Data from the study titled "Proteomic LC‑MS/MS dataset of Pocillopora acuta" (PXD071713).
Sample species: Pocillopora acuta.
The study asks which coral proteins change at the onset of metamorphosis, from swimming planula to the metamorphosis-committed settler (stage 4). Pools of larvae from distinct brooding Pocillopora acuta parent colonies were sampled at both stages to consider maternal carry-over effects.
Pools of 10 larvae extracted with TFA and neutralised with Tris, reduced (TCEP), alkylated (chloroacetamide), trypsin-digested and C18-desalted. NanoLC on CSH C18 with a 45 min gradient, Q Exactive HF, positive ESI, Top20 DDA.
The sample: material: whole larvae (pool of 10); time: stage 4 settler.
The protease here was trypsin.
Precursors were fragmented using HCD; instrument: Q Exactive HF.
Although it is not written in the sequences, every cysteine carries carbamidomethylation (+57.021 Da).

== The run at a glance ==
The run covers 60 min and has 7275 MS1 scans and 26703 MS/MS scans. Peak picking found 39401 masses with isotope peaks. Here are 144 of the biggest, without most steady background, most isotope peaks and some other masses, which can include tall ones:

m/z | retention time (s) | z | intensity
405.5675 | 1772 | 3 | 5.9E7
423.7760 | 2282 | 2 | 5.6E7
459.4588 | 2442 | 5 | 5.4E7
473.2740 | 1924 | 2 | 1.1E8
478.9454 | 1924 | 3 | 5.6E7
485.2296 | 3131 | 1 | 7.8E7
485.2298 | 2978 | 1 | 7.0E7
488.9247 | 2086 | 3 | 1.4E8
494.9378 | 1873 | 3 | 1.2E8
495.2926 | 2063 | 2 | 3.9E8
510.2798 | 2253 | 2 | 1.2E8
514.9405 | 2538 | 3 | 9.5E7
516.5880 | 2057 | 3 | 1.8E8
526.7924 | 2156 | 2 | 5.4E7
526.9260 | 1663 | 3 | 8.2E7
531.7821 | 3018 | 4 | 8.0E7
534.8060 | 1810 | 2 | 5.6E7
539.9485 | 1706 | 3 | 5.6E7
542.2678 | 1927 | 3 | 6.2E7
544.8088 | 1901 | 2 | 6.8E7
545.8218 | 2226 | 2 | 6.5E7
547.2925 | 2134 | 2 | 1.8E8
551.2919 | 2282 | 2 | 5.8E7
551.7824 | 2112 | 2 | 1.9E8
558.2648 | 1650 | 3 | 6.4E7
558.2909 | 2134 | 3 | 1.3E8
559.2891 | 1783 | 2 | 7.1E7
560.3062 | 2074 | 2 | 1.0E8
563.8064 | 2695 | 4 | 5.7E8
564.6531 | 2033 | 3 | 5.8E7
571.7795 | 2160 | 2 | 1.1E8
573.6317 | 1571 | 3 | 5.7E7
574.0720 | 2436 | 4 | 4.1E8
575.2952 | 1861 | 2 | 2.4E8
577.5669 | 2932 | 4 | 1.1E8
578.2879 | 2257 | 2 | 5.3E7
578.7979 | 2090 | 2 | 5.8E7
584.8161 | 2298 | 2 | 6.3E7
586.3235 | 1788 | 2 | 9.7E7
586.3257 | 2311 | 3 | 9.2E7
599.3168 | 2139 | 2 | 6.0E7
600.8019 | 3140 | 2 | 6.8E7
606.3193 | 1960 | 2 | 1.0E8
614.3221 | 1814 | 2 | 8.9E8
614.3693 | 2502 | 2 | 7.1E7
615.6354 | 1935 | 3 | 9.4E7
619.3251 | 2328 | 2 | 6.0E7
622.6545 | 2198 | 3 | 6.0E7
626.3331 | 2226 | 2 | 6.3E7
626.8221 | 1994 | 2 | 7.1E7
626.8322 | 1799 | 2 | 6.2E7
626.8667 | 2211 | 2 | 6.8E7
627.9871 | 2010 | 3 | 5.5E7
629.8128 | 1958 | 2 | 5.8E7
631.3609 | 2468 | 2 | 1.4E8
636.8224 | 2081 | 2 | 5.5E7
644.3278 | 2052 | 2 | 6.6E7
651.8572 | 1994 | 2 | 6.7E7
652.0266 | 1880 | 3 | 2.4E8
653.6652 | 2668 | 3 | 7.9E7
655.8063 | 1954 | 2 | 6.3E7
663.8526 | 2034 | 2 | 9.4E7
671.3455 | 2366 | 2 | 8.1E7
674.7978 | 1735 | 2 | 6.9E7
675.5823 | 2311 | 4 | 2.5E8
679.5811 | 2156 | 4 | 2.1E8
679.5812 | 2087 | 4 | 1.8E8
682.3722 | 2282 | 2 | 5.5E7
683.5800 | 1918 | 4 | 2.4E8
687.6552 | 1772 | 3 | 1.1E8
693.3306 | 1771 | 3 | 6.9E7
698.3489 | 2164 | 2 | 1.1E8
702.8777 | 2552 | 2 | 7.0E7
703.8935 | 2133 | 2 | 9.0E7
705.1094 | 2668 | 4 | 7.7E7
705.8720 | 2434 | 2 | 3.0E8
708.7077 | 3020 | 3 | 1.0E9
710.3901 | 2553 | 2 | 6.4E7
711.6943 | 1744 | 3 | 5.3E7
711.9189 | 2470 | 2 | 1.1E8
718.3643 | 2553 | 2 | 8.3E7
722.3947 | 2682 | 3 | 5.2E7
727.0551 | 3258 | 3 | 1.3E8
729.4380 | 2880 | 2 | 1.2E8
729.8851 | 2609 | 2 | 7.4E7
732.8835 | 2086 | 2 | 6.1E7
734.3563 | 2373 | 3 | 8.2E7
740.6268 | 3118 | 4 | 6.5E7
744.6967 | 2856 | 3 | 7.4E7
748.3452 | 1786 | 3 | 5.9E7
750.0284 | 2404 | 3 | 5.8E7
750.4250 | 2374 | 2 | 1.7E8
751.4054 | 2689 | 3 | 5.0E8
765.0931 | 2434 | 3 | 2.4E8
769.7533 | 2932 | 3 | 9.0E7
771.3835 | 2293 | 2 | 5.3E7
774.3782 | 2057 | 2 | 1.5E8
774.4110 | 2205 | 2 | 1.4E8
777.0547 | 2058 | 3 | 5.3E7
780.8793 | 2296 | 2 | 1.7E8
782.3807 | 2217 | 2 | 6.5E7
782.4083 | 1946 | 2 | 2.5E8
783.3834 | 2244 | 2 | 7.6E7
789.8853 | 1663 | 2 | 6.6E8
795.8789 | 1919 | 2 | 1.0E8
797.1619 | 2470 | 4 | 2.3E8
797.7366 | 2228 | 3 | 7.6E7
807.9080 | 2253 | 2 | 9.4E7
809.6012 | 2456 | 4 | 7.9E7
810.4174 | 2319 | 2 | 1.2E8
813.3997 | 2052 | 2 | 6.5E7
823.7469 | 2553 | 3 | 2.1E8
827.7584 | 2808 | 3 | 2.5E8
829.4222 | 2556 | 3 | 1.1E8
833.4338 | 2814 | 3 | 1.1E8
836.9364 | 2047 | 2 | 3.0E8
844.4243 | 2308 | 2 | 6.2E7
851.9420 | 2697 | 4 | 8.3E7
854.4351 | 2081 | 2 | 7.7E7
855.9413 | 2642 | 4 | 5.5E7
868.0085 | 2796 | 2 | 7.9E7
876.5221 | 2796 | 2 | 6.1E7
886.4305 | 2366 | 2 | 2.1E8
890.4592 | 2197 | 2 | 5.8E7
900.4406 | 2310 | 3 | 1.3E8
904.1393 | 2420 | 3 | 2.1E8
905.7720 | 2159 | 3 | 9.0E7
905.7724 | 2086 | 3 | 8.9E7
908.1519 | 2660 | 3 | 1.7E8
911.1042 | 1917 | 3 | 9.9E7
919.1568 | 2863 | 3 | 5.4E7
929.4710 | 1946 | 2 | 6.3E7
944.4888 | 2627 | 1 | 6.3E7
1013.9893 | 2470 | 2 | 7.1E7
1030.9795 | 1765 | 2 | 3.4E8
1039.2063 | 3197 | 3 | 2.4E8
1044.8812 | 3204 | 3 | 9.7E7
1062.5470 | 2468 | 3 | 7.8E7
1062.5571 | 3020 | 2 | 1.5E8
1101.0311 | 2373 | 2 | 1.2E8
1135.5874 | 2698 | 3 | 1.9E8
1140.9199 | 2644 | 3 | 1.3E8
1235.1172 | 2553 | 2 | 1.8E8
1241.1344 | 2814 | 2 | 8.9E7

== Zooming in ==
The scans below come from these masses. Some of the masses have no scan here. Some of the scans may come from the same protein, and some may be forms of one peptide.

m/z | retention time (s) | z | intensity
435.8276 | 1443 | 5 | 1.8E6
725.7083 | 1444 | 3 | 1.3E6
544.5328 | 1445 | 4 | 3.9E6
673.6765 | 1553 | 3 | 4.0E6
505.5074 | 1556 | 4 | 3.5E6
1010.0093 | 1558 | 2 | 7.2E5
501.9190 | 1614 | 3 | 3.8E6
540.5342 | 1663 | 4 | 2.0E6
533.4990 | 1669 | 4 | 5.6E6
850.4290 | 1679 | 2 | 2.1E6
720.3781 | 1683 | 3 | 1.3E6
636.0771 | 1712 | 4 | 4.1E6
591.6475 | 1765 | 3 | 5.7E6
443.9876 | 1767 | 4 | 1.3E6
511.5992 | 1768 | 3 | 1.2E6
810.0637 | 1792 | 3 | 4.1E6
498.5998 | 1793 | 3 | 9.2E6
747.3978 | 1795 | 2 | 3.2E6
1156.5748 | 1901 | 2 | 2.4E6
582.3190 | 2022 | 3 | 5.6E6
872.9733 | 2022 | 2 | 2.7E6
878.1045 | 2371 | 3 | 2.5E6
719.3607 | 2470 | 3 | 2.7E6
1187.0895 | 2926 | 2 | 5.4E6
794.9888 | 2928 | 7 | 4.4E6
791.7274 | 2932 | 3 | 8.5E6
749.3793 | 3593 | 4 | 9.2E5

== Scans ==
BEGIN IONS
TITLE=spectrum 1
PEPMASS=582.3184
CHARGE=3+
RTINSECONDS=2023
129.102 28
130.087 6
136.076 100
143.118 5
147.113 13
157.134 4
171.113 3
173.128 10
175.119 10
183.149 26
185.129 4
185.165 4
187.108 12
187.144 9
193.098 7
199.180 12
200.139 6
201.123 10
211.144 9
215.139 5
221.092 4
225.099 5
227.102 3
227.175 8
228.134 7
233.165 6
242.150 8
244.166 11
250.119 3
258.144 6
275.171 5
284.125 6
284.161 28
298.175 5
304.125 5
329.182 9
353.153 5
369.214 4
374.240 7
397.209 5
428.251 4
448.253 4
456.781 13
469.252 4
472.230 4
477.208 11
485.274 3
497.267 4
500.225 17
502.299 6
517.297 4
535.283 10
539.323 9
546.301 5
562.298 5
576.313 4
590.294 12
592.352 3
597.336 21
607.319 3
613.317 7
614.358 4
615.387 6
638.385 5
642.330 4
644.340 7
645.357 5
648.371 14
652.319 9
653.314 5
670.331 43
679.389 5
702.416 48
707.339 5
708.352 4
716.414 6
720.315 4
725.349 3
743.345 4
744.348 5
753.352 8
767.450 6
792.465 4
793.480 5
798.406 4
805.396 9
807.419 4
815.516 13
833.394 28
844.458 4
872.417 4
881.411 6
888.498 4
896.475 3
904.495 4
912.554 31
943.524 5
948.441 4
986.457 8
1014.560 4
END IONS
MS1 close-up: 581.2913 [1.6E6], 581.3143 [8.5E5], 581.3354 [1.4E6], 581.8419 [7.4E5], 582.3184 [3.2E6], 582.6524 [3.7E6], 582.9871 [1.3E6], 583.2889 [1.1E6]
Marked peaks: 147.113 is y1 +K | 275.171 is y2 +Q | 374.240 is y3 +V | 502.299 is y4 +Q | 615.387 is y5 +L | 702.416 is y6 +S | 912.554 is y8 +PI | 456.781 is y8^2 | 225.099 is b2 +HS | 353.153 is b3 +Q | 500.225 is b4 +F | 613.317 is b5 +I | 670.331 is b6 +G | 833.394 is b7 +Y | 129.102 is y1-H2O | 130.087 is y1-NH3 | 258.144 is y2-NH3 | 485.274 is y4-NH3 | 614.358 is y11-H2O^2 | 652.319 is b6-H2O | 653.314 is b6-NH3 | 472.230 is a4 | 805.396 is a7 | 576.313 is precursor-H2O^3 | 143.118 is int IG-CO | 171.113 is int IG | 173.128 is int IS-CO | 183.149 is int PI-CO | 193.098 is int GY-CO | 200.139 is int QV-CO | 201.123 is int IS | 211.144 is int PI | 221.092 is int GY | 228.134 is int QV | 242.150 is int LQ | 298.175 is int PIS | 329.182 is int SLQ | 428.251 is int SLQV | 539.323 is int PISLQ | 638.385 is int PISLQV | 136.076 is Imm-Y
ID: HSQFIGYPISLQVQK
Confidence: secure
Not ruled out: n/a

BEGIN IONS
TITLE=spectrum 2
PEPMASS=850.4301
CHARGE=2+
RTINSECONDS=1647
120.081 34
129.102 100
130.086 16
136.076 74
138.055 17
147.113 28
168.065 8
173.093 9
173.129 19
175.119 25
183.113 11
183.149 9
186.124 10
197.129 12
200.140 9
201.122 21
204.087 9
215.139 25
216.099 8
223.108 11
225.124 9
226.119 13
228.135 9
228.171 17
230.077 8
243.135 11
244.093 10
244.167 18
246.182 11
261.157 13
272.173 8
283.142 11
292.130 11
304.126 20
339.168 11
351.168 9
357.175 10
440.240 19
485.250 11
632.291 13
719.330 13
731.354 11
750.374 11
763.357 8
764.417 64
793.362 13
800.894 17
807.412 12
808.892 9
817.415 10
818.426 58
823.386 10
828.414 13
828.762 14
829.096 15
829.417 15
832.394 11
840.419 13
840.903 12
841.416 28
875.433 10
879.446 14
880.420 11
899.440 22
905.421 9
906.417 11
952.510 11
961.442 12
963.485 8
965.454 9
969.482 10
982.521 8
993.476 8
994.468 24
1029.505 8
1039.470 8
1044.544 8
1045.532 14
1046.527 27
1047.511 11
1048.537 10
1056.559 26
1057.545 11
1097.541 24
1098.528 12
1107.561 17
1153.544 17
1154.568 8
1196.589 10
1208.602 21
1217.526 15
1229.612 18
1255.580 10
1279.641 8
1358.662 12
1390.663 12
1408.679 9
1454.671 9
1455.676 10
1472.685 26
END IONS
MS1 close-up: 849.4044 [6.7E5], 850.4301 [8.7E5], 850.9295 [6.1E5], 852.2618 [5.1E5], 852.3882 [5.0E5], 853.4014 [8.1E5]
Marked peaks: 175.119 is y1 +R | 440.240 is y4 +HAG | 764.417 is y7 +PQV | 879.446 is y8 +D | 994.468 is y9 +D | 1107.561 is y10 +L | 1208.602 is y11 +T | 750.374 is y14^2 +SGF | 201.122 is b2 +LS | 763.357 is b15^2 | 183.113 is b2-H2O | 173.129 is a2 | 841.416 is precursor-H2O^2 | 292.130 is int SGF | 120.081 is Imm-F
ID: LSSGFTLDDPQVHAGR
Confidence: secure
Not ruled out: n/a

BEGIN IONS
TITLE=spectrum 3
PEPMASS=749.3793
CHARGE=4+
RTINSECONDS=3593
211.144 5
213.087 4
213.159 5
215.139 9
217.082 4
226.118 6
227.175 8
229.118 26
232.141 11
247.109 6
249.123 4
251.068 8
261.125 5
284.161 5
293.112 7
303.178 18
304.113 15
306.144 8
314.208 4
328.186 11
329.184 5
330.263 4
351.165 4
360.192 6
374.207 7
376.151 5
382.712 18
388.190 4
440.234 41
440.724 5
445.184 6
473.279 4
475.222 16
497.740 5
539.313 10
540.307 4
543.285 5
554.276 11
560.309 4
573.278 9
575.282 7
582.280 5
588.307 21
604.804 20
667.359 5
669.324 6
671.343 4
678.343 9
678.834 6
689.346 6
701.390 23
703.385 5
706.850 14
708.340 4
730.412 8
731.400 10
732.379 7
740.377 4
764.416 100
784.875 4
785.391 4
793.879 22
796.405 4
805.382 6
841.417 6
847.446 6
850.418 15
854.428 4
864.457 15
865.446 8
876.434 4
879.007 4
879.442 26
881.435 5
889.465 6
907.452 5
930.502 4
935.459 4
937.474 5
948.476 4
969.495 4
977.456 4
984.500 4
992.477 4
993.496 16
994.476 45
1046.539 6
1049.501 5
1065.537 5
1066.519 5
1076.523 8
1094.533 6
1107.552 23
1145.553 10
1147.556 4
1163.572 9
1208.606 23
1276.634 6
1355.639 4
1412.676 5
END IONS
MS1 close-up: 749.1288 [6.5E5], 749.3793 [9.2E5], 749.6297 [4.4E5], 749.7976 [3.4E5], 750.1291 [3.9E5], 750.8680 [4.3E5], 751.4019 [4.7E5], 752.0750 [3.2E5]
Marked peaks: 232.141 is y2 +GR | 303.178 is y3 +A | 440.234 is y4 +H | 539.313 is y5 +V | 667.359 is y6 +Q | 764.416 is y7 +P | 382.712 is y7^2 | 879.442 is y8 +D | 994.476 is y9 +D | 497.740 is y9^2 | 1107.552 is y10 +L | 554.276 is y10^2 | 1208.606 is y11 +T | 604.804 is y11^2 | 678.343 is y12^2 +F | 1412.676 is y13 +G | 706.850 is y13^2 | 793.879 is y15^2 +SS | 850.418 is y16^2 +L | 1065.537 is y20^2 | 229.118 is b2 +DL | 328.186 is b3 +V | 475.222 is b4 +M[+15.9949] | 588.307 is b5 +L | 701.390 is b6 +L | 864.457 is b7 +Y | 993.496 is b8 +E | 1094.533 is b9 +T | 977.456 is y9-NH3 | 669.324 is y12-H2O^2 | 784.875 is y15-H2O^2 | 841.417 is y16-H2O^2 | 1076.523 is b9-H2O | 1163.572 is b10-H2O | 1276.634 is b11-H2O | 560.309 is a5 | 213.087 is int DP | 213.159 is int LV | 215.139 is int TL | 226.118 is int PQ | 227.175 is int LL | 247.109 is int VM[+15.9949] | 249.123 is int FT | 261.125 is int M[+15.9949]L | 293.112 is int YE | 306.144 is int GFT | 314.208 is int SLL | 473.279 is int LVM[+15.9949]L
ID: DLVM[+15.9949]LLYETSLLSSGFTLDDPQVHAGR selected as M+1
Confidence: secure
Not ruled out: n/a

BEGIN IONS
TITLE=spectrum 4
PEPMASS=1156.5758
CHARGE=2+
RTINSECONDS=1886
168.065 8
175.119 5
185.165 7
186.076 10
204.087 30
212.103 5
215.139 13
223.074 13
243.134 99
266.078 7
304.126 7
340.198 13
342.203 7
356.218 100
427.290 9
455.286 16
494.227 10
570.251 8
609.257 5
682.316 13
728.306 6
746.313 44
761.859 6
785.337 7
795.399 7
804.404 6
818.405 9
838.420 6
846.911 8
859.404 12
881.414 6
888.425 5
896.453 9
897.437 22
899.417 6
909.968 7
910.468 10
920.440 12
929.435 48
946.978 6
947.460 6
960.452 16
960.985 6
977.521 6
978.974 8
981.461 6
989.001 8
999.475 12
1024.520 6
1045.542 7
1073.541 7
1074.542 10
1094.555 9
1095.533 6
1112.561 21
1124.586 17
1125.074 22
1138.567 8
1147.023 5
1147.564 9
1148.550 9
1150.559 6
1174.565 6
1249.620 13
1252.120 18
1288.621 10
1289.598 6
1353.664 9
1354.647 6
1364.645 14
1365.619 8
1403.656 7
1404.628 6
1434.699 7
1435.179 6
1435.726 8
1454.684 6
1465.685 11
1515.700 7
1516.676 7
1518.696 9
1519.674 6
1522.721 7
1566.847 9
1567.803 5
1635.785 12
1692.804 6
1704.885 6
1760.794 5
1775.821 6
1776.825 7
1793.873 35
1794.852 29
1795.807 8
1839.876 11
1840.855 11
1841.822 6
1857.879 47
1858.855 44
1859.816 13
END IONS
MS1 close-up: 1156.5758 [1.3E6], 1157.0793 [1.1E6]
Marked peaks: 223.074 is y2 +GM[+15.9949] | 494.227 is y5 +TGI | 609.257 is y6 +D | 746.313 is y7 +H | 859.404 is y8 +I | 960.452 is y9 +T | 1073.541 is y10 +L | 1174.565 is y11 +T | 1288.621 is y12 +N | 1403.656 is y13 +D | 1518.696 is y14 +D | 1760.794 is y16 +NK | 1857.879 is y17 +P | 929.435 is y17^2 | 978.974 is y18^2 +V | 243.134 is b2 +IE | 356.218 is b3 +I | 455.286 is b4 +V | 1024.520 is b9 | 1138.567 is b10 +N | 1566.847 is b14 | 909.968 is b16^2 +HD | 989.001 is b18^2 +TG | 1045.542 is b19^2 +I | 682.316 is y7-CH4SO | 728.306 is y7-H2O | 795.399 is y8-CH4SO | 896.453 is y9-CH4SO | 1454.684 is y14-CH4SO | 1793.873 is y17-CH4SO | 1839.876 is y17-H2O | 1840.855 is y17-NH3 | 897.437 is y17-CH4SO^2 | 920.440 is y17-H2O^2 | 1435.726 is b13-H2O | 215.139 is a2 | 427.290 is a4 | 1147.564 is precursor-H2O^2 | 212.103 is int PN | 340.198 is int PNK | 342.203 is int EIV | 570.251 is int PNKDD | 910.468 is b16^2 iso1
ID: IEIVPNKDDNTLTIHDTGIGM[+15.9949]
Confidence: secure
Not ruled out: n/a

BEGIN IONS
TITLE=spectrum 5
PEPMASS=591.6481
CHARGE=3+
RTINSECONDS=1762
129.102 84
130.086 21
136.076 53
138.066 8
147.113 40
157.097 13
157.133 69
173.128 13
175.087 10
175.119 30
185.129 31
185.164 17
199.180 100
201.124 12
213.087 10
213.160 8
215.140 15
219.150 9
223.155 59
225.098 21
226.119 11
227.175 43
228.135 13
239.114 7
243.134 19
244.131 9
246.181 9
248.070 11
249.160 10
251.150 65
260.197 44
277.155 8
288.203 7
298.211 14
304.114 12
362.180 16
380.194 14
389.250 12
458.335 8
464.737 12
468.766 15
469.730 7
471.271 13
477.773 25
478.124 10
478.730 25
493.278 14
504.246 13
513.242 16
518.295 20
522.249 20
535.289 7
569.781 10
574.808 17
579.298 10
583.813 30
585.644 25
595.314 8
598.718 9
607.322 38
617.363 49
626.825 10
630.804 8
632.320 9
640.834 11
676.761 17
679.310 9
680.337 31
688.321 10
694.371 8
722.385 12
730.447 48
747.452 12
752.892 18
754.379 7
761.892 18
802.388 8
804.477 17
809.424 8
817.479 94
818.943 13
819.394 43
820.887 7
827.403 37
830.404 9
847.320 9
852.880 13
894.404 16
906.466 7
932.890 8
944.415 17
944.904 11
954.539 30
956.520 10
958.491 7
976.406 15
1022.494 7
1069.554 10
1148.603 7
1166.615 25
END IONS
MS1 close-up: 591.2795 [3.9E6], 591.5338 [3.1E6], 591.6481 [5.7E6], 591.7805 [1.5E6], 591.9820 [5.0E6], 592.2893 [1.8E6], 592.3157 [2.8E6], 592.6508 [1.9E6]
Marked peaks: 175.119 is y1 +R | 288.203 is y2 +L | 389.250 is y3 +T | 518.295 is y4 +E | 617.363 is y5 +V | 730.447 is y6 +I | 817.479 is y7 +S | 954.539 is y8 +H | 477.773 is y8^2 | 535.289 is y9^2 +D | 1166.615 is y10 +P | 583.813 is y10^2 | 640.834 is y11^2 +N | 761.892 is y13^2 +EL | 251.150 is b2 +HL | 380.194 is b3 +E | 493.278 is b4 +L | 607.322 is b5 +N | 819.394 is b7 +PD | 478.730 is b8^2 +H | 522.249 is b9^2 +S | 468.766 is y8-H2O^2 | 1148.603 is y10-H2O | 574.808 is y10-H2O^2 | 632.320 is y11-NH3^2 | 752.892 is y13-H2O^2 | 362.180 is b3-H2O | 469.730 is b8-H2O^2 | 513.242 is b9-H2O^2 | 569.781 is b10-H2O^2 | 223.155 is a2 | 585.644 is precursor-H2O^3 | 173.128 is int SI-CO | 185.164 is int IV-CO | 201.124 is int SI | 213.087 is int PD | 213.160 is int IV | 215.140 is int TL | 225.098 is int HS | 228.135 is int LN | 243.134 is int LE
ID: HLELNPDHSIVETLR
Confidence: secure
Not ruled out: n/a

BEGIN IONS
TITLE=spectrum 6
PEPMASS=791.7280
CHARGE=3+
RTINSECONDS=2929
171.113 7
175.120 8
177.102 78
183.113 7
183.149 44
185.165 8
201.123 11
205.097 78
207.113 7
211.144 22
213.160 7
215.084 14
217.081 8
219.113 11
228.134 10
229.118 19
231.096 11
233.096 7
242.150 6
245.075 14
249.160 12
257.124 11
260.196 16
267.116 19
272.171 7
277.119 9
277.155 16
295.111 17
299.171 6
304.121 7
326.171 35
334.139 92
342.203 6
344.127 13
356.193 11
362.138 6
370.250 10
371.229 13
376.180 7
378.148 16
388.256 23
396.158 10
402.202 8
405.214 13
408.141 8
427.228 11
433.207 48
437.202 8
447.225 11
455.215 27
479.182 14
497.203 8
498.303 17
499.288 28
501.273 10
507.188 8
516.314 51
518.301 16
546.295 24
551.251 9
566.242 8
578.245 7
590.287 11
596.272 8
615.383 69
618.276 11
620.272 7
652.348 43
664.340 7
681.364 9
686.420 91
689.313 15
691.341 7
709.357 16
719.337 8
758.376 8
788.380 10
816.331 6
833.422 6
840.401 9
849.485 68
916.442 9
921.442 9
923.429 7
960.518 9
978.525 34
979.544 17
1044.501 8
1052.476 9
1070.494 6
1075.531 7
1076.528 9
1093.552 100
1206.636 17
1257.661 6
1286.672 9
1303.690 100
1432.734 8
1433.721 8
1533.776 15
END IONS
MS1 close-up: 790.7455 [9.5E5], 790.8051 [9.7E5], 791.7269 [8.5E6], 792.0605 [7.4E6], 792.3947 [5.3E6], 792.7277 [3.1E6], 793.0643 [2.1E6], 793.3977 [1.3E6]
Marked peaks: 260.196 is y2 +LK | 388.256 is y3 +Q | 516.314 is y4 +Q | 615.383 is y5 +V | 686.420 is y6 +A | 849.485 is y7 +Y | 978.525 is y8 +E | 1093.552 is y9 +D | 1206.636 is y10 +I | 1303.690 is y11 +P | 652.348 is y11^2 | 1432.734 is y12 +E | 1533.776 is y13 +T | 205.097 is b2 +GF | 334.139 is b3 +E | 433.207 is b4 +V | 546.295 is b5 +L | 709.357 is b6 +Y | 840.401 is b7 +M | 1070.494 is b9 +TE | 371.229 is y3-NH3 | 498.303 is y4-H2O | 499.288 is y4-NH3 | 960.518 is y8-H2O | 1076.528 is y9-NH3 | 1286.672 is y11-NH3 | 691.341 is b6-H2O | 923.429 is b8-H2O | 1052.476 is b9-H2O | 177.102 is a2 | 405.214 is a4 | 518.301 is a5 | 681.364 is a6 | 171.113 is int AV | 183.149 is int PI-CO | 185.165 is int VL-CO | 201.123 is int EV-CO | 211.144 is int PI | 213.160 is int VL | 215.084 is int MT-H2O | 217.081 is int DE-CO | 228.134 is int VQ | 229.118 is int EV | 231.096 is int TE | 233.096 is int MT | 242.150 is int QL | 245.075 is int DE | 249.160 is int LY-CO | 257.124 is int QQ | 267.116 is int YM-CO | 277.119 is int FE | 277.155 is int LY | 295.111 is int YM | 299.171 is int AVQ | 326.171 is int PID | 342.203 is int EVL | 344.127 is int MTE-H2O | 356.193 is int VQQ | 362.138 is int MTE | 378.148 is int YMT-H2O | 396.158 is int YMT | 408.141 is int DEY | 427.228 is int AVQQ | 455.215 is int EPID | 618.276 is int PIDEY | 689.313 is int PIDEYA
ID: GFEVLYMTEPIDEYAVQQLK
Confidence: secure
Not ruled out: n/a

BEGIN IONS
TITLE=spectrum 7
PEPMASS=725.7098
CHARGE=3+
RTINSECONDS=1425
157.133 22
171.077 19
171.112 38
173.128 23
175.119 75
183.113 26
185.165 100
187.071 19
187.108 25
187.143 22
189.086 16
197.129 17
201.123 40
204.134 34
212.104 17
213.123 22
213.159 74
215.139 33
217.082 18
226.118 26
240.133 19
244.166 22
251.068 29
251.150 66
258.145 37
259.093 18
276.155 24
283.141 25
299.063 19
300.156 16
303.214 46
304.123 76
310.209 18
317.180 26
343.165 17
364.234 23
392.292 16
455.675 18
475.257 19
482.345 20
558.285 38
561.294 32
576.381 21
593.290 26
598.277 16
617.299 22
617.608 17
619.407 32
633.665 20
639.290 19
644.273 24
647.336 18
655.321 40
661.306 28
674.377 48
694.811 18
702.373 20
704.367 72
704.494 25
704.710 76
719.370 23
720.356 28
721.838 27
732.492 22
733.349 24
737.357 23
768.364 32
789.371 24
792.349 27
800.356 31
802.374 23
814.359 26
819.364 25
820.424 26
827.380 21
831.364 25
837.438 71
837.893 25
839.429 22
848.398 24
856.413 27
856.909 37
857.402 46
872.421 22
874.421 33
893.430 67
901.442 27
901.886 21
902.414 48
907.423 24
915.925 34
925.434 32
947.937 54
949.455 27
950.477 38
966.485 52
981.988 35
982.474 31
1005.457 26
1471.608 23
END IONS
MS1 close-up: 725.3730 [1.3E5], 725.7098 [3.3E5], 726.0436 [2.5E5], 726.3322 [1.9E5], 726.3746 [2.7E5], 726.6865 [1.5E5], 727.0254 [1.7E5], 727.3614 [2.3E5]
Marked peaks: 175.119 is y1 +R | 303.214 is y2 +K | 561.294 is y4 +EE | 674.377 is y5 +L | 837.438 is y6 +Y | 966.485 is y7 +E | 1471.608 is y11 | 800.356 is y12^2 +K | 856.909 is y13^2 +L | 925.434 is y14^2 +H | 981.988 is y15^2 +L | 213.159 is b2 +VI | 576.381 is b5 +LHL | 704.494 is b6 +K | 872.421 is b14^2 | 820.424 is y6-NH3 | 949.455 is y7-NH3 | 768.364 is y12-CH4SO^2 | 848.398 is y13-NH3^2 | 893.430 is y14-CH4SO^2 | 185.165 is a2 | 704.367 is precursor-CH4SO^3 | 364.234 is int ILH
ID: VILHLKDDQM[+15.9949]EYLEEKR
Confidence: secure
Not ruled out: n/a

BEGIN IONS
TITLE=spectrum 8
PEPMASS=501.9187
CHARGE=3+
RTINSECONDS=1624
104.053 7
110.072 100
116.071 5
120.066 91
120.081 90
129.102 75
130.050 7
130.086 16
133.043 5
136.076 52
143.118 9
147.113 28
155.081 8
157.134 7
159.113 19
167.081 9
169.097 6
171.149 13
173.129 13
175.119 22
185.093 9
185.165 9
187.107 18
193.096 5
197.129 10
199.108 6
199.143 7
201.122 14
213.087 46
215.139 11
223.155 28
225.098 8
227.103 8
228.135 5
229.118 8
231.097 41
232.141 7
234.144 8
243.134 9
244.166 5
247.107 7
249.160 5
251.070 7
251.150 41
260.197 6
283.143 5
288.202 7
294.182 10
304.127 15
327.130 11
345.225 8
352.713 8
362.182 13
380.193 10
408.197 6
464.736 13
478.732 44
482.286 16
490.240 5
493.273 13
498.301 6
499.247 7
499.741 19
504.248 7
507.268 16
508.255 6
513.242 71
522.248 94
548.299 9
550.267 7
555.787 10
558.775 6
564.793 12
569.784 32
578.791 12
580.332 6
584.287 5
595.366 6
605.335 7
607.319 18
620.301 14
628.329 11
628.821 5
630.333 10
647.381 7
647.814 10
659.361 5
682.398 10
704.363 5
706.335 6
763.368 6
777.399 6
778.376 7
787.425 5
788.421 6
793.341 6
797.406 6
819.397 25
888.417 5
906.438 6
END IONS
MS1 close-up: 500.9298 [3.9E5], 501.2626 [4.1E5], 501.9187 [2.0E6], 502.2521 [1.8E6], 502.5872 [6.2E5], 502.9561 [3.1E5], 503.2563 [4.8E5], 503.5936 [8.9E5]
Relative to scan 5, the neutral mass is about 269.19 Da lighter. Shared peaks include scan 5's b2, b3, b4, b5, b7, b8^2 and b9^2. Moved by the same mass: that scan's y3 to 120.066 (y1 here), y7 to 548.299 (y5 here).
Marked peaks: 120.066 is y1 +T | 548.299 is y5 | 251.150 is b2 +HL | 380.193 is b3 +E | 493.273 is b4 +L | 607.319 is b5 +N | 704.363 is b6 +P | 819.397 is b7 +D | 478.732 is b8^2 +H | 522.248 is b9^2 +S | 578.791 is b10^2 +I | 628.329 is b11^2 +V | 231.097 is y2-H2O | 362.182 is b3-H2O | 513.242 is b9-H2O^2 | 569.784 is b10-H2O^2 | 223.155 is a2 | 173.129 is int SI-CO | 185.093 is int PD-CO | 201.122 is int SI | 213.087 is int PD | 215.139 is int LE-CO | 225.098 is int HS | 228.135 is int LN | 229.118 is int VE | 243.134 is int LE | 327.130 is int NPD | 110.072 is Imm-H
ID: HLELNPDHSIVET
Confidence: secure
Not ruled out: n/a

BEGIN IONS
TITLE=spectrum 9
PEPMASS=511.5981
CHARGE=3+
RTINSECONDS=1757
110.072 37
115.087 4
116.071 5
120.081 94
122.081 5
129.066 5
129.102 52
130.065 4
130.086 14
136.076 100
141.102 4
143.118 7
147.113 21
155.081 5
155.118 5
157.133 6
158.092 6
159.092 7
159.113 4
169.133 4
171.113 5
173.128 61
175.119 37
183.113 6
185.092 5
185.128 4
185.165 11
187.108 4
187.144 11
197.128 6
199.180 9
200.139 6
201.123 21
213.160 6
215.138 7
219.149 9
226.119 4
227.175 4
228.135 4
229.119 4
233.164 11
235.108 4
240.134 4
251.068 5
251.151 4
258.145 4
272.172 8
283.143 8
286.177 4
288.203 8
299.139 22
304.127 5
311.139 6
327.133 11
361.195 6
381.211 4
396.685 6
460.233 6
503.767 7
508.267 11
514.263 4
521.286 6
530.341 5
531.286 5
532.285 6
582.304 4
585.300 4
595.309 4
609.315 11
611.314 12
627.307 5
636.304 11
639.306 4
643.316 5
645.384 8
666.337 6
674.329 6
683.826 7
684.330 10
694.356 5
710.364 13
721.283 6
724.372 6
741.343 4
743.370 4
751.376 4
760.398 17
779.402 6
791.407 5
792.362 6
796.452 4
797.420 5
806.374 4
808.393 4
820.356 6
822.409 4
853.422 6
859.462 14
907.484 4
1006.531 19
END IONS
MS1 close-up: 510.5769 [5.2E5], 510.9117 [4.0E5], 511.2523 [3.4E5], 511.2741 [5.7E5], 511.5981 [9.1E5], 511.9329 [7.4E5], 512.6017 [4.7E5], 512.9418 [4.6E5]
Marked peaks: 175.119 is y1 +R | 530.341 is y4 +NLK | 760.398 is y6 +DD | 859.462 is y7 +V | 1006.531 is y8 +F | 503.767 is y8^2 | 585.300 is y9^2 +Y | 201.123 is b2 +TV | 158.092 is y1-NH3 | 200.139 is y3-NH3^2 | 743.370 is y6-NH3 | 183.113 is b2-H2O | 173.128 is a2 | 120.081 is Imm-F | 136.076 is Imm-Y
ID: TVYYFVDDNLKR
Confidence: probable
Not ruled out: n/a

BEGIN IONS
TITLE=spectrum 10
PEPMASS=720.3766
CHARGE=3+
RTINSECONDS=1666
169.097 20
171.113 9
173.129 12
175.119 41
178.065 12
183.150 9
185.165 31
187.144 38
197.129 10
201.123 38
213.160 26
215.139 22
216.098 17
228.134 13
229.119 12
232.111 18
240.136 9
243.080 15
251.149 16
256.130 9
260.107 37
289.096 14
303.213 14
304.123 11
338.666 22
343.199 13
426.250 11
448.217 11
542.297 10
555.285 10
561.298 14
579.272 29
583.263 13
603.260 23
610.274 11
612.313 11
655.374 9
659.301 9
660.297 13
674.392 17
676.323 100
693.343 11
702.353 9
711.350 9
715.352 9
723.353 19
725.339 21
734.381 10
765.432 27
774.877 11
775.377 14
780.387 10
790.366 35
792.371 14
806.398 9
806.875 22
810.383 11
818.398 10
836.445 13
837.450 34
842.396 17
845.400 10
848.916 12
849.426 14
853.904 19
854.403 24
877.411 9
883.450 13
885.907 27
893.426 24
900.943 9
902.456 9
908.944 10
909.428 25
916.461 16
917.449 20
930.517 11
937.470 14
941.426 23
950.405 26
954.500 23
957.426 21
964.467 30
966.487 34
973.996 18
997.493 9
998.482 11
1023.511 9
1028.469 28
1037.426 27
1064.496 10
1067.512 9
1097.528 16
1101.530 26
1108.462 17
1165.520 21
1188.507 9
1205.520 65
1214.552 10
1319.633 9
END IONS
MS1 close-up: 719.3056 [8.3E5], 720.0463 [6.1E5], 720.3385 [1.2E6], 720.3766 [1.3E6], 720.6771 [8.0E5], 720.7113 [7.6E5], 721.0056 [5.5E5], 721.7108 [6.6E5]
Compared with scan 7, the neutral mass is about 16.00 Da lighter. Shared peaks include that scan's b2, y1, y2, y4, y5, y6 and y7. Shifted by that mass, divided by the ion's charge: that scan's y12^2 to 792.371, y13^2 to 848.916, y14^2 to 917.449, y15^2 to 973.996.
Marked peaks: 175.119 is y1 +R | 303.213 is y2 +K | 561.298 is y4 +EE | 674.392 is y5 +L | 837.450 is y6 +Y | 966.487 is y7 +E | 1097.528 is y8 +M | 792.371 is y12^2 | 848.916 is y13^2 +L | 917.449 is y14^2 +H | 973.996 is y15^2 +L | 213.160 is b2 +VI | 908.944 is y14-NH3^2 | 734.381 is b12-H2O^2 | 185.165 is a2
ID: VILHLKDDQMEYLEEKR
Confidence: secure
Not ruled out: n/a

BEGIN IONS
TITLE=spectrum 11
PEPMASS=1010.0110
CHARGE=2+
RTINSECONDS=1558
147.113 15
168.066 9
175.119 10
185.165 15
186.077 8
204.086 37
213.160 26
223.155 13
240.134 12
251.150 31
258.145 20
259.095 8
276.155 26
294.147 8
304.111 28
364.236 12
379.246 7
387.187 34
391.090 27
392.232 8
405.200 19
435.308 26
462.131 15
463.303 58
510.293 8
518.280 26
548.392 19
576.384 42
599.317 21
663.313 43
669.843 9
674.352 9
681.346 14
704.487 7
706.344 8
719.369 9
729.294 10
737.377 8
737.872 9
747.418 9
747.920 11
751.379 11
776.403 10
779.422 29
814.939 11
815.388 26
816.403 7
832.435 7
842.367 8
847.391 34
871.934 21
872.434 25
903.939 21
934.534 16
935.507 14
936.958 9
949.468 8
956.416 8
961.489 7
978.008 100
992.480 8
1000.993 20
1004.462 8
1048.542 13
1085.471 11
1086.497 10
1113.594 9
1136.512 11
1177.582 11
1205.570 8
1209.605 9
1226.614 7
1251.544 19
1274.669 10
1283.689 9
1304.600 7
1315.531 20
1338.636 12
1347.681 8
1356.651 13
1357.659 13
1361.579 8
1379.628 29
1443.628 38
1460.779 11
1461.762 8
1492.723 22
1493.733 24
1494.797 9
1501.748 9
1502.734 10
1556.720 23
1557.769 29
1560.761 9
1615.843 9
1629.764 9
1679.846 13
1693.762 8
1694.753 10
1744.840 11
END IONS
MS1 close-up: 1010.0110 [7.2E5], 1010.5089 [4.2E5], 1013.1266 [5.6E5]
Against scan 7, this peptide measures about 156.10 Da lighter. Shared peaks include that scan's b2, b5, b6 and b14^2. Shifted by that mass: that scan's y2 to 147.113 (y1 here), y4 to 405.200 (y3 here), y5 to 518.280 (y4 here), y6 to 681.346 (y5 here), y11 to 1315.531 (y10 here).
Marked peaks: 147.113 is y1 +K | 276.155 is y2 +E | 405.200 is y3 +E | 518.280 is y4 +L | 681.346 is y5 +Y | 1085.471 is y8 +QM[+15.9949]E | 1315.531 is y10 +DD | 1443.628 is y11 +K | 1556.720 is y12 +L | 1693.762 is y13 +H | 847.391 is y13^2 | 903.939 is y14^2 +L | 213.160 is b2 +VI | 463.303 is b4 +LH | 576.384 is b5 +L | 704.487 is b6 +K | 934.534 is b8 +DD | 669.843 is b11^2 +QM[+15.9949]E | 1501.748 is b12 +Y | 751.379 is b12^2 | 872.434 is b14^2 +LE | 936.958 is b15^2 +E | 258.145 is y2-H2O | 387.187 is y3-H2O | 1136.512 is y9-CH4SO | 1251.544 is y10-CH4SO | 1379.628 is y11-CH4SO | 1492.723 is y12-CH4SO | 815.388 is y13-CH4SO^2 | 871.934 is y14-CH4SO^2 | 1274.669 is b11-CH4SO | 185.165 is a2 | 435.308 is a4 | 548.392 is a5 | 978.008 is precursor-CH4SO^2 | 1000.993 is precursor-H2O^2 | 364.236 is int ILH | 379.246 is int HLK | 1493.733 is y12-CH4SO iso1 | 1694.753 is y13 iso1
ID: VILHLKDDQM[+15.9949]EYLEEK
Confidence: secure
Not ruled out: n/a
Likely interfering peptide: DCDAPLGIESGKIPNSAM[+15.9949]K (2+, m/z 1009.98): 294.147 is y2 | 391.090 is b3 | 462.131 is b4 | 663.313 is y6 | 776.403 is y7 | 842.367 is b8 | 1048.542 is y10 | 1177.582 is y11 | 1356.651 is b13 | 1460.779 is y14

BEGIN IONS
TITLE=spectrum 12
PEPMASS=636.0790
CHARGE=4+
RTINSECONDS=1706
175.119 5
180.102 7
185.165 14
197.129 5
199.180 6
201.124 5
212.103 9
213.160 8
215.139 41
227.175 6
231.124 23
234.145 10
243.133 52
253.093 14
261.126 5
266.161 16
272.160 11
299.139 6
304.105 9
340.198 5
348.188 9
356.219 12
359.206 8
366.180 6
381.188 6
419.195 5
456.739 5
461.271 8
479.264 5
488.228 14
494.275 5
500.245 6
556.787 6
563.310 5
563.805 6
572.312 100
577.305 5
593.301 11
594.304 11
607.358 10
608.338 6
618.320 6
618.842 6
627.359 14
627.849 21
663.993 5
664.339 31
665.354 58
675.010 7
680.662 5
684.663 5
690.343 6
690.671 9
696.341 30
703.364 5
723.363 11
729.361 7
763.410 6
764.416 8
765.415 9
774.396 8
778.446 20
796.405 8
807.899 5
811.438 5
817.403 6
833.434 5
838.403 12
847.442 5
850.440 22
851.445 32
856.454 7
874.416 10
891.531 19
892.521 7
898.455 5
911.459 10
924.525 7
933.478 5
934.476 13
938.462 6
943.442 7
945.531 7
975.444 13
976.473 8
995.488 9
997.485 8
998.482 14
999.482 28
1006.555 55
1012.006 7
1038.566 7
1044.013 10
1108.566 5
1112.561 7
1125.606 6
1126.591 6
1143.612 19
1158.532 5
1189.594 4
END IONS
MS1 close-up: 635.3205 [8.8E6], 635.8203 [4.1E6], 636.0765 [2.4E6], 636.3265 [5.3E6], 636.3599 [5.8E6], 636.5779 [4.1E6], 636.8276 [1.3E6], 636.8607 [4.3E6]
Compared with scan 4, the neutral mass is about 229.15 Da heavier. Shared peaks include scan 4's b2 and b3. Shifted by that mass, divided by the ion's charge: scan 4's y5 to 723.363 (y7 here), y6 to 838.403 (y8 here), y7 to 975.444 (y9 here), y9 to 1189.594 (y11 here), y17^2 to 1044.013 (y19^2 here).
Marked peaks: 723.363 is y7 | 838.403 is y8 +D | 975.444 is y9 +H | 488.228 is y9^2 | 1189.594 is y11 +TI | 874.416 is y16^2 | 938.462 is y17^2 +K | 995.488 is y18^2 +N | 663.993 is y18^3 | 1044.013 is y19^2 +P | 696.341 is y19^3 | 729.361 is y20^3 +V | 243.133 is b2 +IE | 356.219 is b3 +I | 774.396 is y8-CH4SO | 911.459 is y9-CH4SO | 807.899 is y15-H2O^2 | 1012.006 is y19-CH4SO^2 | 215.139 is a2 | 340.198 is int PNK | 366.180 is int IHD
ID: IEIVPNKDDNTLTIHDTGIGM[+15.9949]TK
Confidence: probable
Not ruled out: n/a
Likely interfering peptide: SAIM[+15.9949]SVASFSPR (2+, m/z 634.82): 175.119 is y1 | 272.160 is b3 | 359.206 is y3 | 419.195 is b4 | 593.301 is y5 | 664.339 is y6 | 763.410 is y7 | 850.440 is y8 | 997.485 is y9

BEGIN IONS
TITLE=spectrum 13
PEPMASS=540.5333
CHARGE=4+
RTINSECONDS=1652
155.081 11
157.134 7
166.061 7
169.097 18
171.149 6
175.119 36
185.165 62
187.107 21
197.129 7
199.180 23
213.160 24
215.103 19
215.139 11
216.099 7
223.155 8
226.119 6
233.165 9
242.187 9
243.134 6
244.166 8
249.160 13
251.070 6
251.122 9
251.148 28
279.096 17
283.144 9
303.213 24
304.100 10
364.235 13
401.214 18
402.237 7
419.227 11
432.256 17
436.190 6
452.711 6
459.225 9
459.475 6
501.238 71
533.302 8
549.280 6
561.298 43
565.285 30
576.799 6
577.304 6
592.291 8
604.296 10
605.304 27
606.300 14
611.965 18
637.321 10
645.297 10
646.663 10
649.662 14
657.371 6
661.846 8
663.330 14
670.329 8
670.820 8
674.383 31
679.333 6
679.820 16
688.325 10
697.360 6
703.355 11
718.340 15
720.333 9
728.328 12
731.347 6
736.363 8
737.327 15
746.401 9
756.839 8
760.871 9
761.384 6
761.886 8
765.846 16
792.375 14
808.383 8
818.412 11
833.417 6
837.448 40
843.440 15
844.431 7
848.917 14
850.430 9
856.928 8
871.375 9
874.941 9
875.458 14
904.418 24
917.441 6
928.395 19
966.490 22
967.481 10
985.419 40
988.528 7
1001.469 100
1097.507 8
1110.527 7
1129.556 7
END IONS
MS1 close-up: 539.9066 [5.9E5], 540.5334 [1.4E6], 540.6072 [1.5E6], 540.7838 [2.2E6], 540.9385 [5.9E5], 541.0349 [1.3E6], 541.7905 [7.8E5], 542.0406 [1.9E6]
The same neutral mass as scan 10, at another charge and at about the same time. The peaks in common include scan 10's y2, y4, y5, y6, y7, y12^2, y13^2 and y14^2.
Marked peaks: 175.119 is y1 +R | 303.213 is y2 +K | 432.256 is y3 +E | 561.298 is y4 +E | 674.383 is y5 +L | 837.448 is y6 +Y | 419.227 is y6^2 | 966.490 is y7 +E | 670.820 is y10^2 +DQM | 728.328 is y11^2 +D | 792.375 is y12^2 +K | 848.917 is y13^2 +L | 917.441 is y14^2 +H | 611.965 is y14^3 | 459.225 is y14^4 | 649.662 is y15^3 +L | 213.160 is b2 +VI | 661.846 is b11^2 | 604.296 is y9-H2O^2 | 185.165 is a2 | 364.235 is int ILH | 459.475 is y14^4 iso1
ID: VILHLKDDQMEYLEEKR
Confidence: secure
Not ruled out: n/a

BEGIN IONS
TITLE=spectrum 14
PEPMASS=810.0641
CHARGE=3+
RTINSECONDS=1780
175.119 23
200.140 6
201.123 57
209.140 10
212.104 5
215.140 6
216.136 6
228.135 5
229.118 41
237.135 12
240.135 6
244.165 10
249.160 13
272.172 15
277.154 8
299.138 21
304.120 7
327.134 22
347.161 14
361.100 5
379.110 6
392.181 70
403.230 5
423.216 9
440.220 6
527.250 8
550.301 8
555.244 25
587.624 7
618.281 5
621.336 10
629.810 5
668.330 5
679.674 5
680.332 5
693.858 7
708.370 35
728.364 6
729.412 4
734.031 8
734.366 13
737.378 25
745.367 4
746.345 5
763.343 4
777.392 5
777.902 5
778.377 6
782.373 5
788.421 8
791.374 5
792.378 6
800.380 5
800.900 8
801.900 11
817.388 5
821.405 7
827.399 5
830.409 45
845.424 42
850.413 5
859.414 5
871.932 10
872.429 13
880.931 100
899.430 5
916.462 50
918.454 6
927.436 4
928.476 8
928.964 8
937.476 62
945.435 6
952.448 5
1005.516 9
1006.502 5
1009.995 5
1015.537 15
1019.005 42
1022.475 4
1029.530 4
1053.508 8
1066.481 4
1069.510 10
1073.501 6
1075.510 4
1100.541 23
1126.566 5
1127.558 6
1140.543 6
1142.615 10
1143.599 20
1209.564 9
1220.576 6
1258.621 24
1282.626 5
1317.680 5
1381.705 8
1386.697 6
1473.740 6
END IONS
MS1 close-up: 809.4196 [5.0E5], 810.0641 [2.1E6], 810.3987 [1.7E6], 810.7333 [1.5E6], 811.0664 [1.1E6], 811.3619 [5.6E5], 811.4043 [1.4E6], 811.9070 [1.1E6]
Marked peaks: 175.119 is y1 +R | 403.230 is y3 +VE | 550.301 is y4 +F | 621.336 is y5 +A | 708.370 is y6 +S | 845.424 is y7 +H | 423.216 is y7^2 | 916.462 is y8 +A | 1015.537 is y9 +V | 1143.599 is y10 +Q | 1258.621 is y11 +D | 629.810 is y11^2 | 1386.697 is y12 +K | 693.858 is y12^2 | 1473.740 is y13 +S | 737.378 is y13^2 | 801.900 is y14^2 +E | 830.409 is y15^2 +G | 880.931 is y16^2 +T | 937.476 is y17^2 +I | 1019.005 is y18^2 +Y | 679.674 is y18^3 | 1100.541 is y19^2 +Y | 734.031 is y19^3 | 229.118 is b2 +DI | 392.181 is b3 +Y | 555.244 is b4 +Y | 668.330 is b5 +I | 792.378 is b14^2 | 899.430 is y8-NH3 | 1126.566 is y10-NH3 | 728.364 is y13-H2O^2 | 821.405 is y15-H2O^2 | 871.932 is y16-H2O^2 | 872.429 is y16-NH3^2 | 928.476 is y17-H2O^2 | 928.964 is y17-NH3^2 | 1009.995 is y18-H2O^2 | 201.123 is a2 | 527.250 is a4 | 200.140 is int QV-CO | 215.140 is int IT | 216.136 is int SK | 228.135 is int QV | 249.160 is int IY-CO | 277.154 is int IY | 299.138 is int YY-CO | 327.134 is int YY | 440.220 is int IYY | 734.366 is y19^3 iso1
ID: DIYYITGESKDQVAHSAFVER
Confidence: secure
Not ruled out: n/a

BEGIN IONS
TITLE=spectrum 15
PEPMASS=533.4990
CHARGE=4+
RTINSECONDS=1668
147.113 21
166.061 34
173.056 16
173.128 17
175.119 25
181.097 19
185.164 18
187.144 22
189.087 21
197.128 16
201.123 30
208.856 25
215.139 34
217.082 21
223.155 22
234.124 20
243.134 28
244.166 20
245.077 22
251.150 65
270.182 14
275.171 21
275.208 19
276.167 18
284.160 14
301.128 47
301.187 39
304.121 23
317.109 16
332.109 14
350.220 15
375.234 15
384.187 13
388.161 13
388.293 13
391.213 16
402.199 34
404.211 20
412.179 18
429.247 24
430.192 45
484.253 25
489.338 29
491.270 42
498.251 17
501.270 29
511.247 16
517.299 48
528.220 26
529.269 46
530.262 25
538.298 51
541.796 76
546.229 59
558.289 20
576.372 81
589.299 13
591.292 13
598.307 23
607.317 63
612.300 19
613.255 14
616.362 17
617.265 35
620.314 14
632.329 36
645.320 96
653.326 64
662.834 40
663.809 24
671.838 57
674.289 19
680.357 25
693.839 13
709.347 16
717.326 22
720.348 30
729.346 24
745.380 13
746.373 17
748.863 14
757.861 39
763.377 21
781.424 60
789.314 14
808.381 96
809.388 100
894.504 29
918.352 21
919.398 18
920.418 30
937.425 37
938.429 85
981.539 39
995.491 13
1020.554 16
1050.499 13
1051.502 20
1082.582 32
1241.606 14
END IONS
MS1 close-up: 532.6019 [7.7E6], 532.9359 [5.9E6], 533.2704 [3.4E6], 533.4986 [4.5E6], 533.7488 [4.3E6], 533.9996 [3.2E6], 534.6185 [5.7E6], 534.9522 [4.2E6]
Marked peaks: 175.119 is y1 +R | 276.167 is y2 +T | 375.234 is y3 +V | 538.298 is y4 +Y | 653.326 is y5 +D | 781.424 is y6 +K | 391.213 is y6^2 | 894.504 is y7 +L | 981.539 is y8 +S | 491.270 is y8^2 | 1082.582 is y9 +T | 541.796 is y9^2 | 607.317 is y10^2 +M | 671.838 is y11^2 +E | 729.346 is y12^2 +D | 757.861 is y13^2 +G | 301.128 is b2 +YH | 388.161 is b3 +S | 546.229 is b5 +SA | 617.265 is b6 +A | 674.289 is b7 +G | 789.314 is b8 +D | 918.352 is b9 +E | 598.307 is y10-H2O^2 | 662.834 is y11-H2O^2 | 720.348 is y12-H2O^2 | 748.863 is y13-H2O^2 | 528.220 is b5-H2O | 919.398 is b17-H2O^2
ID: YHSSAAGDEMTSLKDYVTR
Confidence: secure
Not ruled out: n/a

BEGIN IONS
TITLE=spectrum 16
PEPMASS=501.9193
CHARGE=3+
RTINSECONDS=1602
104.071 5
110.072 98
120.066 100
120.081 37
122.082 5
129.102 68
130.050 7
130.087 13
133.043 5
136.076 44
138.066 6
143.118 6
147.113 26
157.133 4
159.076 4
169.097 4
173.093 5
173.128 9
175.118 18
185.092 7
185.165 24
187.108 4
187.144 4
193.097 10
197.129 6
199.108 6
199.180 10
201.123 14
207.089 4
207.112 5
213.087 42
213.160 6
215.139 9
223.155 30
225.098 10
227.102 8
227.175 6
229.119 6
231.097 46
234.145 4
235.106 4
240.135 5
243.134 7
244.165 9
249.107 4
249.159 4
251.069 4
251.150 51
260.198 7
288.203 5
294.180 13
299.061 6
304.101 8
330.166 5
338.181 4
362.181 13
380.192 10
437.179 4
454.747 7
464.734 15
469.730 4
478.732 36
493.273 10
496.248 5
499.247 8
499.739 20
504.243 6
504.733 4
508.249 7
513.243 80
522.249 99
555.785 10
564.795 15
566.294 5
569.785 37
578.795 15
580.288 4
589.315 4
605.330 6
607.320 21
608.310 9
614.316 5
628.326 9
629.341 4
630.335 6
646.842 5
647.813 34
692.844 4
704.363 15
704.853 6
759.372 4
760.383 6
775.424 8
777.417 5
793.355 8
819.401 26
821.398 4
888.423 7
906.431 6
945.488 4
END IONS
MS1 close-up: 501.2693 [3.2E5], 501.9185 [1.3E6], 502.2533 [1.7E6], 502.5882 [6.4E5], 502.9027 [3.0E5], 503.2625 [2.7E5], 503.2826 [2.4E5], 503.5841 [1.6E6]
The same precursor as scan 8 and at about the same time. Recurring here: scan 8's b5, b6, b7, b8^2, b9^2, b10^2, b11^2 and y1.
Marked peaks: 120.066 is y1 +T | 249.107 is y2 +E | 251.150 is b2 +HL | 380.192 is b3 +E | 493.273 is b4 +L | 607.320 is b5 +N | 704.363 is b6 +P | 819.401 is b7 +D | 478.732 is b8^2 +H | 522.249 is b9^2 +S | 578.795 is b10^2 +I | 628.326 is b11^2 +V | 692.844 is b12^2 +E | 231.097 is y2-H2O | 330.166 is y3-H2O | 362.181 is b3-H2O | 589.315 is b5-H2O | 469.730 is b8-H2O^2 | 513.243 is b9-H2O^2 | 569.785 is b10-H2O^2 | 223.155 is a2 | 496.248 is precursor-NH3^3 | 173.128 is int SI-CO | 185.092 is int PD-CO | 185.165 is int IV-CO | 201.123 is int SI | 207.089 is int HS-H2O | 213.087 is int PD | 213.160 is int IV | 215.139 is int LE-CO | 225.098 is int HS | 229.119 is int VE | 243.134 is int LE | 338.181 is int HSI | 437.179 is int PDHS | 110.072 is Imm-H
ID: HLELNPDHSIVET
Confidence: secure
Not ruled out: n/a

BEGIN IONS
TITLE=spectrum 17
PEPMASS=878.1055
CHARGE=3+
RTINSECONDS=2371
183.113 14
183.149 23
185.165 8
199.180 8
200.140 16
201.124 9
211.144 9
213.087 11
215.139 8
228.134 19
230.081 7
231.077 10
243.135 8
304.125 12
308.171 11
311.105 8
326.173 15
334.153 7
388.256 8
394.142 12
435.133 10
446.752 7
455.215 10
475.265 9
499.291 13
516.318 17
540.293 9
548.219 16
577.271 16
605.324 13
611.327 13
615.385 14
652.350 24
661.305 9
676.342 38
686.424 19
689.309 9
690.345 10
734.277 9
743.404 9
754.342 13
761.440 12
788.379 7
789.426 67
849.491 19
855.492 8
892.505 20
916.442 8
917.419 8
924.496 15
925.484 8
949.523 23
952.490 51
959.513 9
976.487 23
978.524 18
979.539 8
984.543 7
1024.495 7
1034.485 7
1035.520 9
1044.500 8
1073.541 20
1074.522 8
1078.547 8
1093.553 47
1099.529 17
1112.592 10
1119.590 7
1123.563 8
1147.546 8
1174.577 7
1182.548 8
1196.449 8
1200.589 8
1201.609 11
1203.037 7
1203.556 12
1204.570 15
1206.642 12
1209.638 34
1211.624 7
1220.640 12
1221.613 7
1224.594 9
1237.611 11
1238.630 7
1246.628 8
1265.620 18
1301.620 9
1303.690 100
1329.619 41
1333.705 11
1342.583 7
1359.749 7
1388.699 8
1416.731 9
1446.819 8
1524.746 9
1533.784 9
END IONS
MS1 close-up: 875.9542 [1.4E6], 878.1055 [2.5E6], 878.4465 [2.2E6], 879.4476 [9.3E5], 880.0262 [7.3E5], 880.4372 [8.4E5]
Relative to scan 6, the neutral mass is about 259.13 Da heavier. Shared peaks include that scan's y6, y7, y8, y9, y10, y11, y11^2 and y13. Moved by the same mass: that scan's b7 to 1099.529 (b9 here), b9 to 1329.619 (b11 here).
Marked peaks: 388.256 is y3 +QLK | 516.318 is y4 +Q | 615.385 is y5 +V | 686.424 is y6 +A | 849.491 is y7 +Y | 978.524 is y8 +E | 1093.553 is y9 +D | 1206.642 is y10 +I | 1303.690 is y11 +P | 652.350 is y11^2 | 1533.784 is y13 +TE | 577.271 is b5 | 676.342 is b6 +V | 789.426 is b7 +L | 952.490 is b8 +Y | 1099.529 is b9 +M[+15.9949] | 1200.589 is b10 +T | 1329.619 is b11 +E | 499.291 is y4-NH3 | 1265.620 is b11-CH4SO | 924.496 is a8 | 1301.620 is a11 | 326.173 is int PID | 455.215 is int EPID
ID: SRGFEVLYM[+15.9949]TEPIDEYAVQQLK
Confidence: secure
Not ruled out: n/a

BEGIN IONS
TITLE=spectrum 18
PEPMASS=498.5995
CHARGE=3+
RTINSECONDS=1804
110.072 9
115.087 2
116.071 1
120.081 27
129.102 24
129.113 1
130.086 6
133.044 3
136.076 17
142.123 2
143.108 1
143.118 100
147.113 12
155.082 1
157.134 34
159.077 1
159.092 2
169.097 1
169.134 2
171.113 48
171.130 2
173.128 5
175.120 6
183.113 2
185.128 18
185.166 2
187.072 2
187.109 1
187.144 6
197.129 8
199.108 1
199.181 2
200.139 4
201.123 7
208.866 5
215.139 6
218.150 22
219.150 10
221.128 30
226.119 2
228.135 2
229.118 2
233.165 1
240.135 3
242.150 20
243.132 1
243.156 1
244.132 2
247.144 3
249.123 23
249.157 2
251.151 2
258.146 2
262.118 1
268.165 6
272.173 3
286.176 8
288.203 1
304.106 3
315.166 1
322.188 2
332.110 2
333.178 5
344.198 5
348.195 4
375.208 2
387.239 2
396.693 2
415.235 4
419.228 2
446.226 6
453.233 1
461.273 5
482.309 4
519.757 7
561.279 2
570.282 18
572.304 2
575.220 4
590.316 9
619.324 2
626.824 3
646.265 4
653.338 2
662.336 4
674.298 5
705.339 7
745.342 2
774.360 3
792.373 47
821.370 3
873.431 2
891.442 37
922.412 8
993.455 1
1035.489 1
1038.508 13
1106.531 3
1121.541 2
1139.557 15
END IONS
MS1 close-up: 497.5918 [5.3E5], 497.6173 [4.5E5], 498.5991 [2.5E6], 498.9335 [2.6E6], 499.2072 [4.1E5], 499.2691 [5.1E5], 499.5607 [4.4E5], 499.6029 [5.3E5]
Marked peaks: 147.113 is y1 +K | 218.150 is y2 +A | 333.178 is y3 +D | 461.273 is y4 +K | 590.316 is y5 +E | 705.339 is y6 +D | 792.373 is y7 +S | 396.693 is y7^2 | 891.442 is y8 +V | 446.226 is y8^2 | 1038.508 is y9 +F | 519.757 is y9^2 | 1139.557 is y10 +T | 570.282 is y10^2 | 626.824 is y11^2 +I | 662.336 is y12^2 +A | 171.113 is b2 +GL | 242.150 is b3 +A | 129.102 is y1-H2O | 130.086 is y1-NH3 | 200.139 is y2-H2O | 201.123 is y2-NH3 | 315.166 is y3-H2O | 572.304 is y5-H2O | 774.360 is y7-H2O | 873.431 is y8-H2O | 1121.541 is y10-H2O | 561.279 is y10-H2O^2 | 653.338 is y12-H2O^2 | 143.118 is a2 | 157.134 is int LA-CO | 159.077 is int DA-CO | 169.097 is int VS-H2O | 185.128 is int LA | 187.072 is int DA | 187.109 is int VS | 187.144 is int IT-CO | 197.129 is int IT-H2O | 215.139 is int IT | 219.150 is int FV-CO | 221.128 is int TF-CO | 240.135 is int EK-H2O | 247.144 is int FV | 249.123 is int TF | 258.146 is int EK | 268.165 is int AIT-H2O | 286.176 is int AIT | 332.110 is int SDE | 348.195 is int TFV | 120.081 is Imm-F
ID: GLAITFVSDEKDAK
Confidence: secure
Not ruled out: n/a

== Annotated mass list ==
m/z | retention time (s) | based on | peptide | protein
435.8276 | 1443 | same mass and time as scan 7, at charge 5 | VILHLKDDQM[+15.9949]EYLEEKR | Histidine kinase/HSP90-like ATPase domain-containing protein (A0A3M6UM75)
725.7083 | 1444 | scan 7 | VILHLKDDQM[+15.9949]EYLEEKR | Histidine kinase/HSP90-like ATPase domain-containing protein (A0A3M6UM75)
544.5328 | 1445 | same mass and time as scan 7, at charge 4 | VILHLKDDQM[+15.9949]EYLEEKR | Histidine kinase/HSP90-like ATPase domain-containing protein (A0A3M6UM75)
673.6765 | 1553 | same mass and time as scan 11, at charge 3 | VILHLKDDQM[+15.9949]EYLEEK | Histidine kinase/HSP90-like ATPase domain-containing protein (A0A3M6UM75)
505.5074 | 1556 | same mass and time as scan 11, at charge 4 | VILHLKDDQM[+15.9949]EYLEEK | Histidine kinase/HSP90-like ATPase domain-containing protein (A0A3M6UM75)
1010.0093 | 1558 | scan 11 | VILHLKDDQM[+15.9949]EYLEEK | Histidine kinase/HSP90-like ATPase domain-containing protein (A0A3M6UM75)
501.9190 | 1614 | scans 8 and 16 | HLELNPDHSIVET | Histidine kinase/HSP90-like ATPase domain-containing protein (A0A3M6UM75)
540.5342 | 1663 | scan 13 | VILHLKDDQMEYLEEKR | Histidine kinase/HSP90-like ATPase domain-containing protein (A0A3M6UM75)
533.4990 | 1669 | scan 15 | YHSSAAGDEMTSLKDYVTR | Histidine kinase/HSP90-like ATPase domain-containing protein (A0A3M6UM75)
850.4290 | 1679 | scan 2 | LSSGFTLDDPQVHAGR | Histidine kinase/HSP90-like ATPase domain-containing protein (A0A3M6UM75)
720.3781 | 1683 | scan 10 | VILHLKDDQMEYLEEKR | Histidine kinase/HSP90-like ATPase domain-containing protein (A0A3M6UM75)
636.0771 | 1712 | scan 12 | IEIVPNKDDNTLTIHDTGIGM[+15.9949]TK | Histidine kinase/HSP90-like ATPase domain-containing protein (A0A3M6UM75)
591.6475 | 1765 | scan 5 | HLELNPDHSIVETLR | Histidine kinase/HSP90-like ATPase domain-containing protein (A0A3M6UM75)
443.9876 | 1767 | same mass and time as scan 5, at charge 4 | HLELNPDHSIVETLR | Histidine kinase/HSP90-like ATPase domain-containing protein (A0A3M6UM75)
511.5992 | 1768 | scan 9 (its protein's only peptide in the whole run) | TVYYFVDDNLKR | Metalloendopeptidase (A0AAU9XKV7) (rests on one peptide)
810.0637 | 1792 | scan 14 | DIYYITGESKDQVAHSAFVER | Histidine kinase/HSP90-like ATPase domain-containing protein (A0A3M6UM75)
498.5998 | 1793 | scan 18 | GLAITFVSDEKDAK | RNA helicase (A0A3M6TXR6)
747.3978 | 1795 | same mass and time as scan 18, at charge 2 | GLAITFVSDEKDAK | RNA helicase (A0A3M6TXR6)
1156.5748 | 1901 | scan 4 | IEIVPNKDDNTLTIHDTGIGM[+15.9949] | Histidine kinase/HSP90-like ATPase domain-containing protein (A0A3M6UM75)
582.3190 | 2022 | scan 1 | HSQFIGYPISLQVQK | Histidine kinase/HSP90-like ATPase domain-containing protein (A0A3M6UM75)
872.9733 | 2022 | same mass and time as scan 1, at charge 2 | HSQFIGYPISLQVQK | Histidine kinase/HSP90-like ATPase domain-containing protein (A0A3M6UM75)
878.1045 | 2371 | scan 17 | SRGFEVLYM[+15.9949]TEPIDEYAVQQLK | Histidine kinase/HSP90-like ATPase domain-containing protein (A0A3M6UM75)
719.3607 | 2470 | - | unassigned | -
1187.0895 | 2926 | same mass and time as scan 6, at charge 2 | GFEVLYMTEPIDEYAVQQLK | Histidine kinase/HSP90-like ATPase domain-containing protein (A0A3M6UM75)
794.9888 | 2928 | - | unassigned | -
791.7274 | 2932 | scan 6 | GFEVLYMTEPIDEYAVQQLK | Histidine kinase/HSP90-like ATPase domain-containing protein (A0A3M6UM75)
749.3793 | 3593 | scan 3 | DLVM[+15.9949]LLYETSLLSSGFTLDDPQVHAGR selected as M+1 | Histidine kinase/HSP90-like ATPase domain-containing protein (A0A3M6UM75)

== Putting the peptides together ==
- Scans 1, 2, 3, 4, 5, 6, 7, 8, 10, 11, 12, 13, 14, 15, 16 and 17: 13 peptides of Histidine kinase/HSP90-like ATPase domain-containing protein (pdam_00020440, A0A3M6UM75, Pocillopora damicornis). These scans cover residues 77-99, 185-201, 209-223, 463-481, 488-508, 511-532, 631-645 and 659-685 of its 733 residues.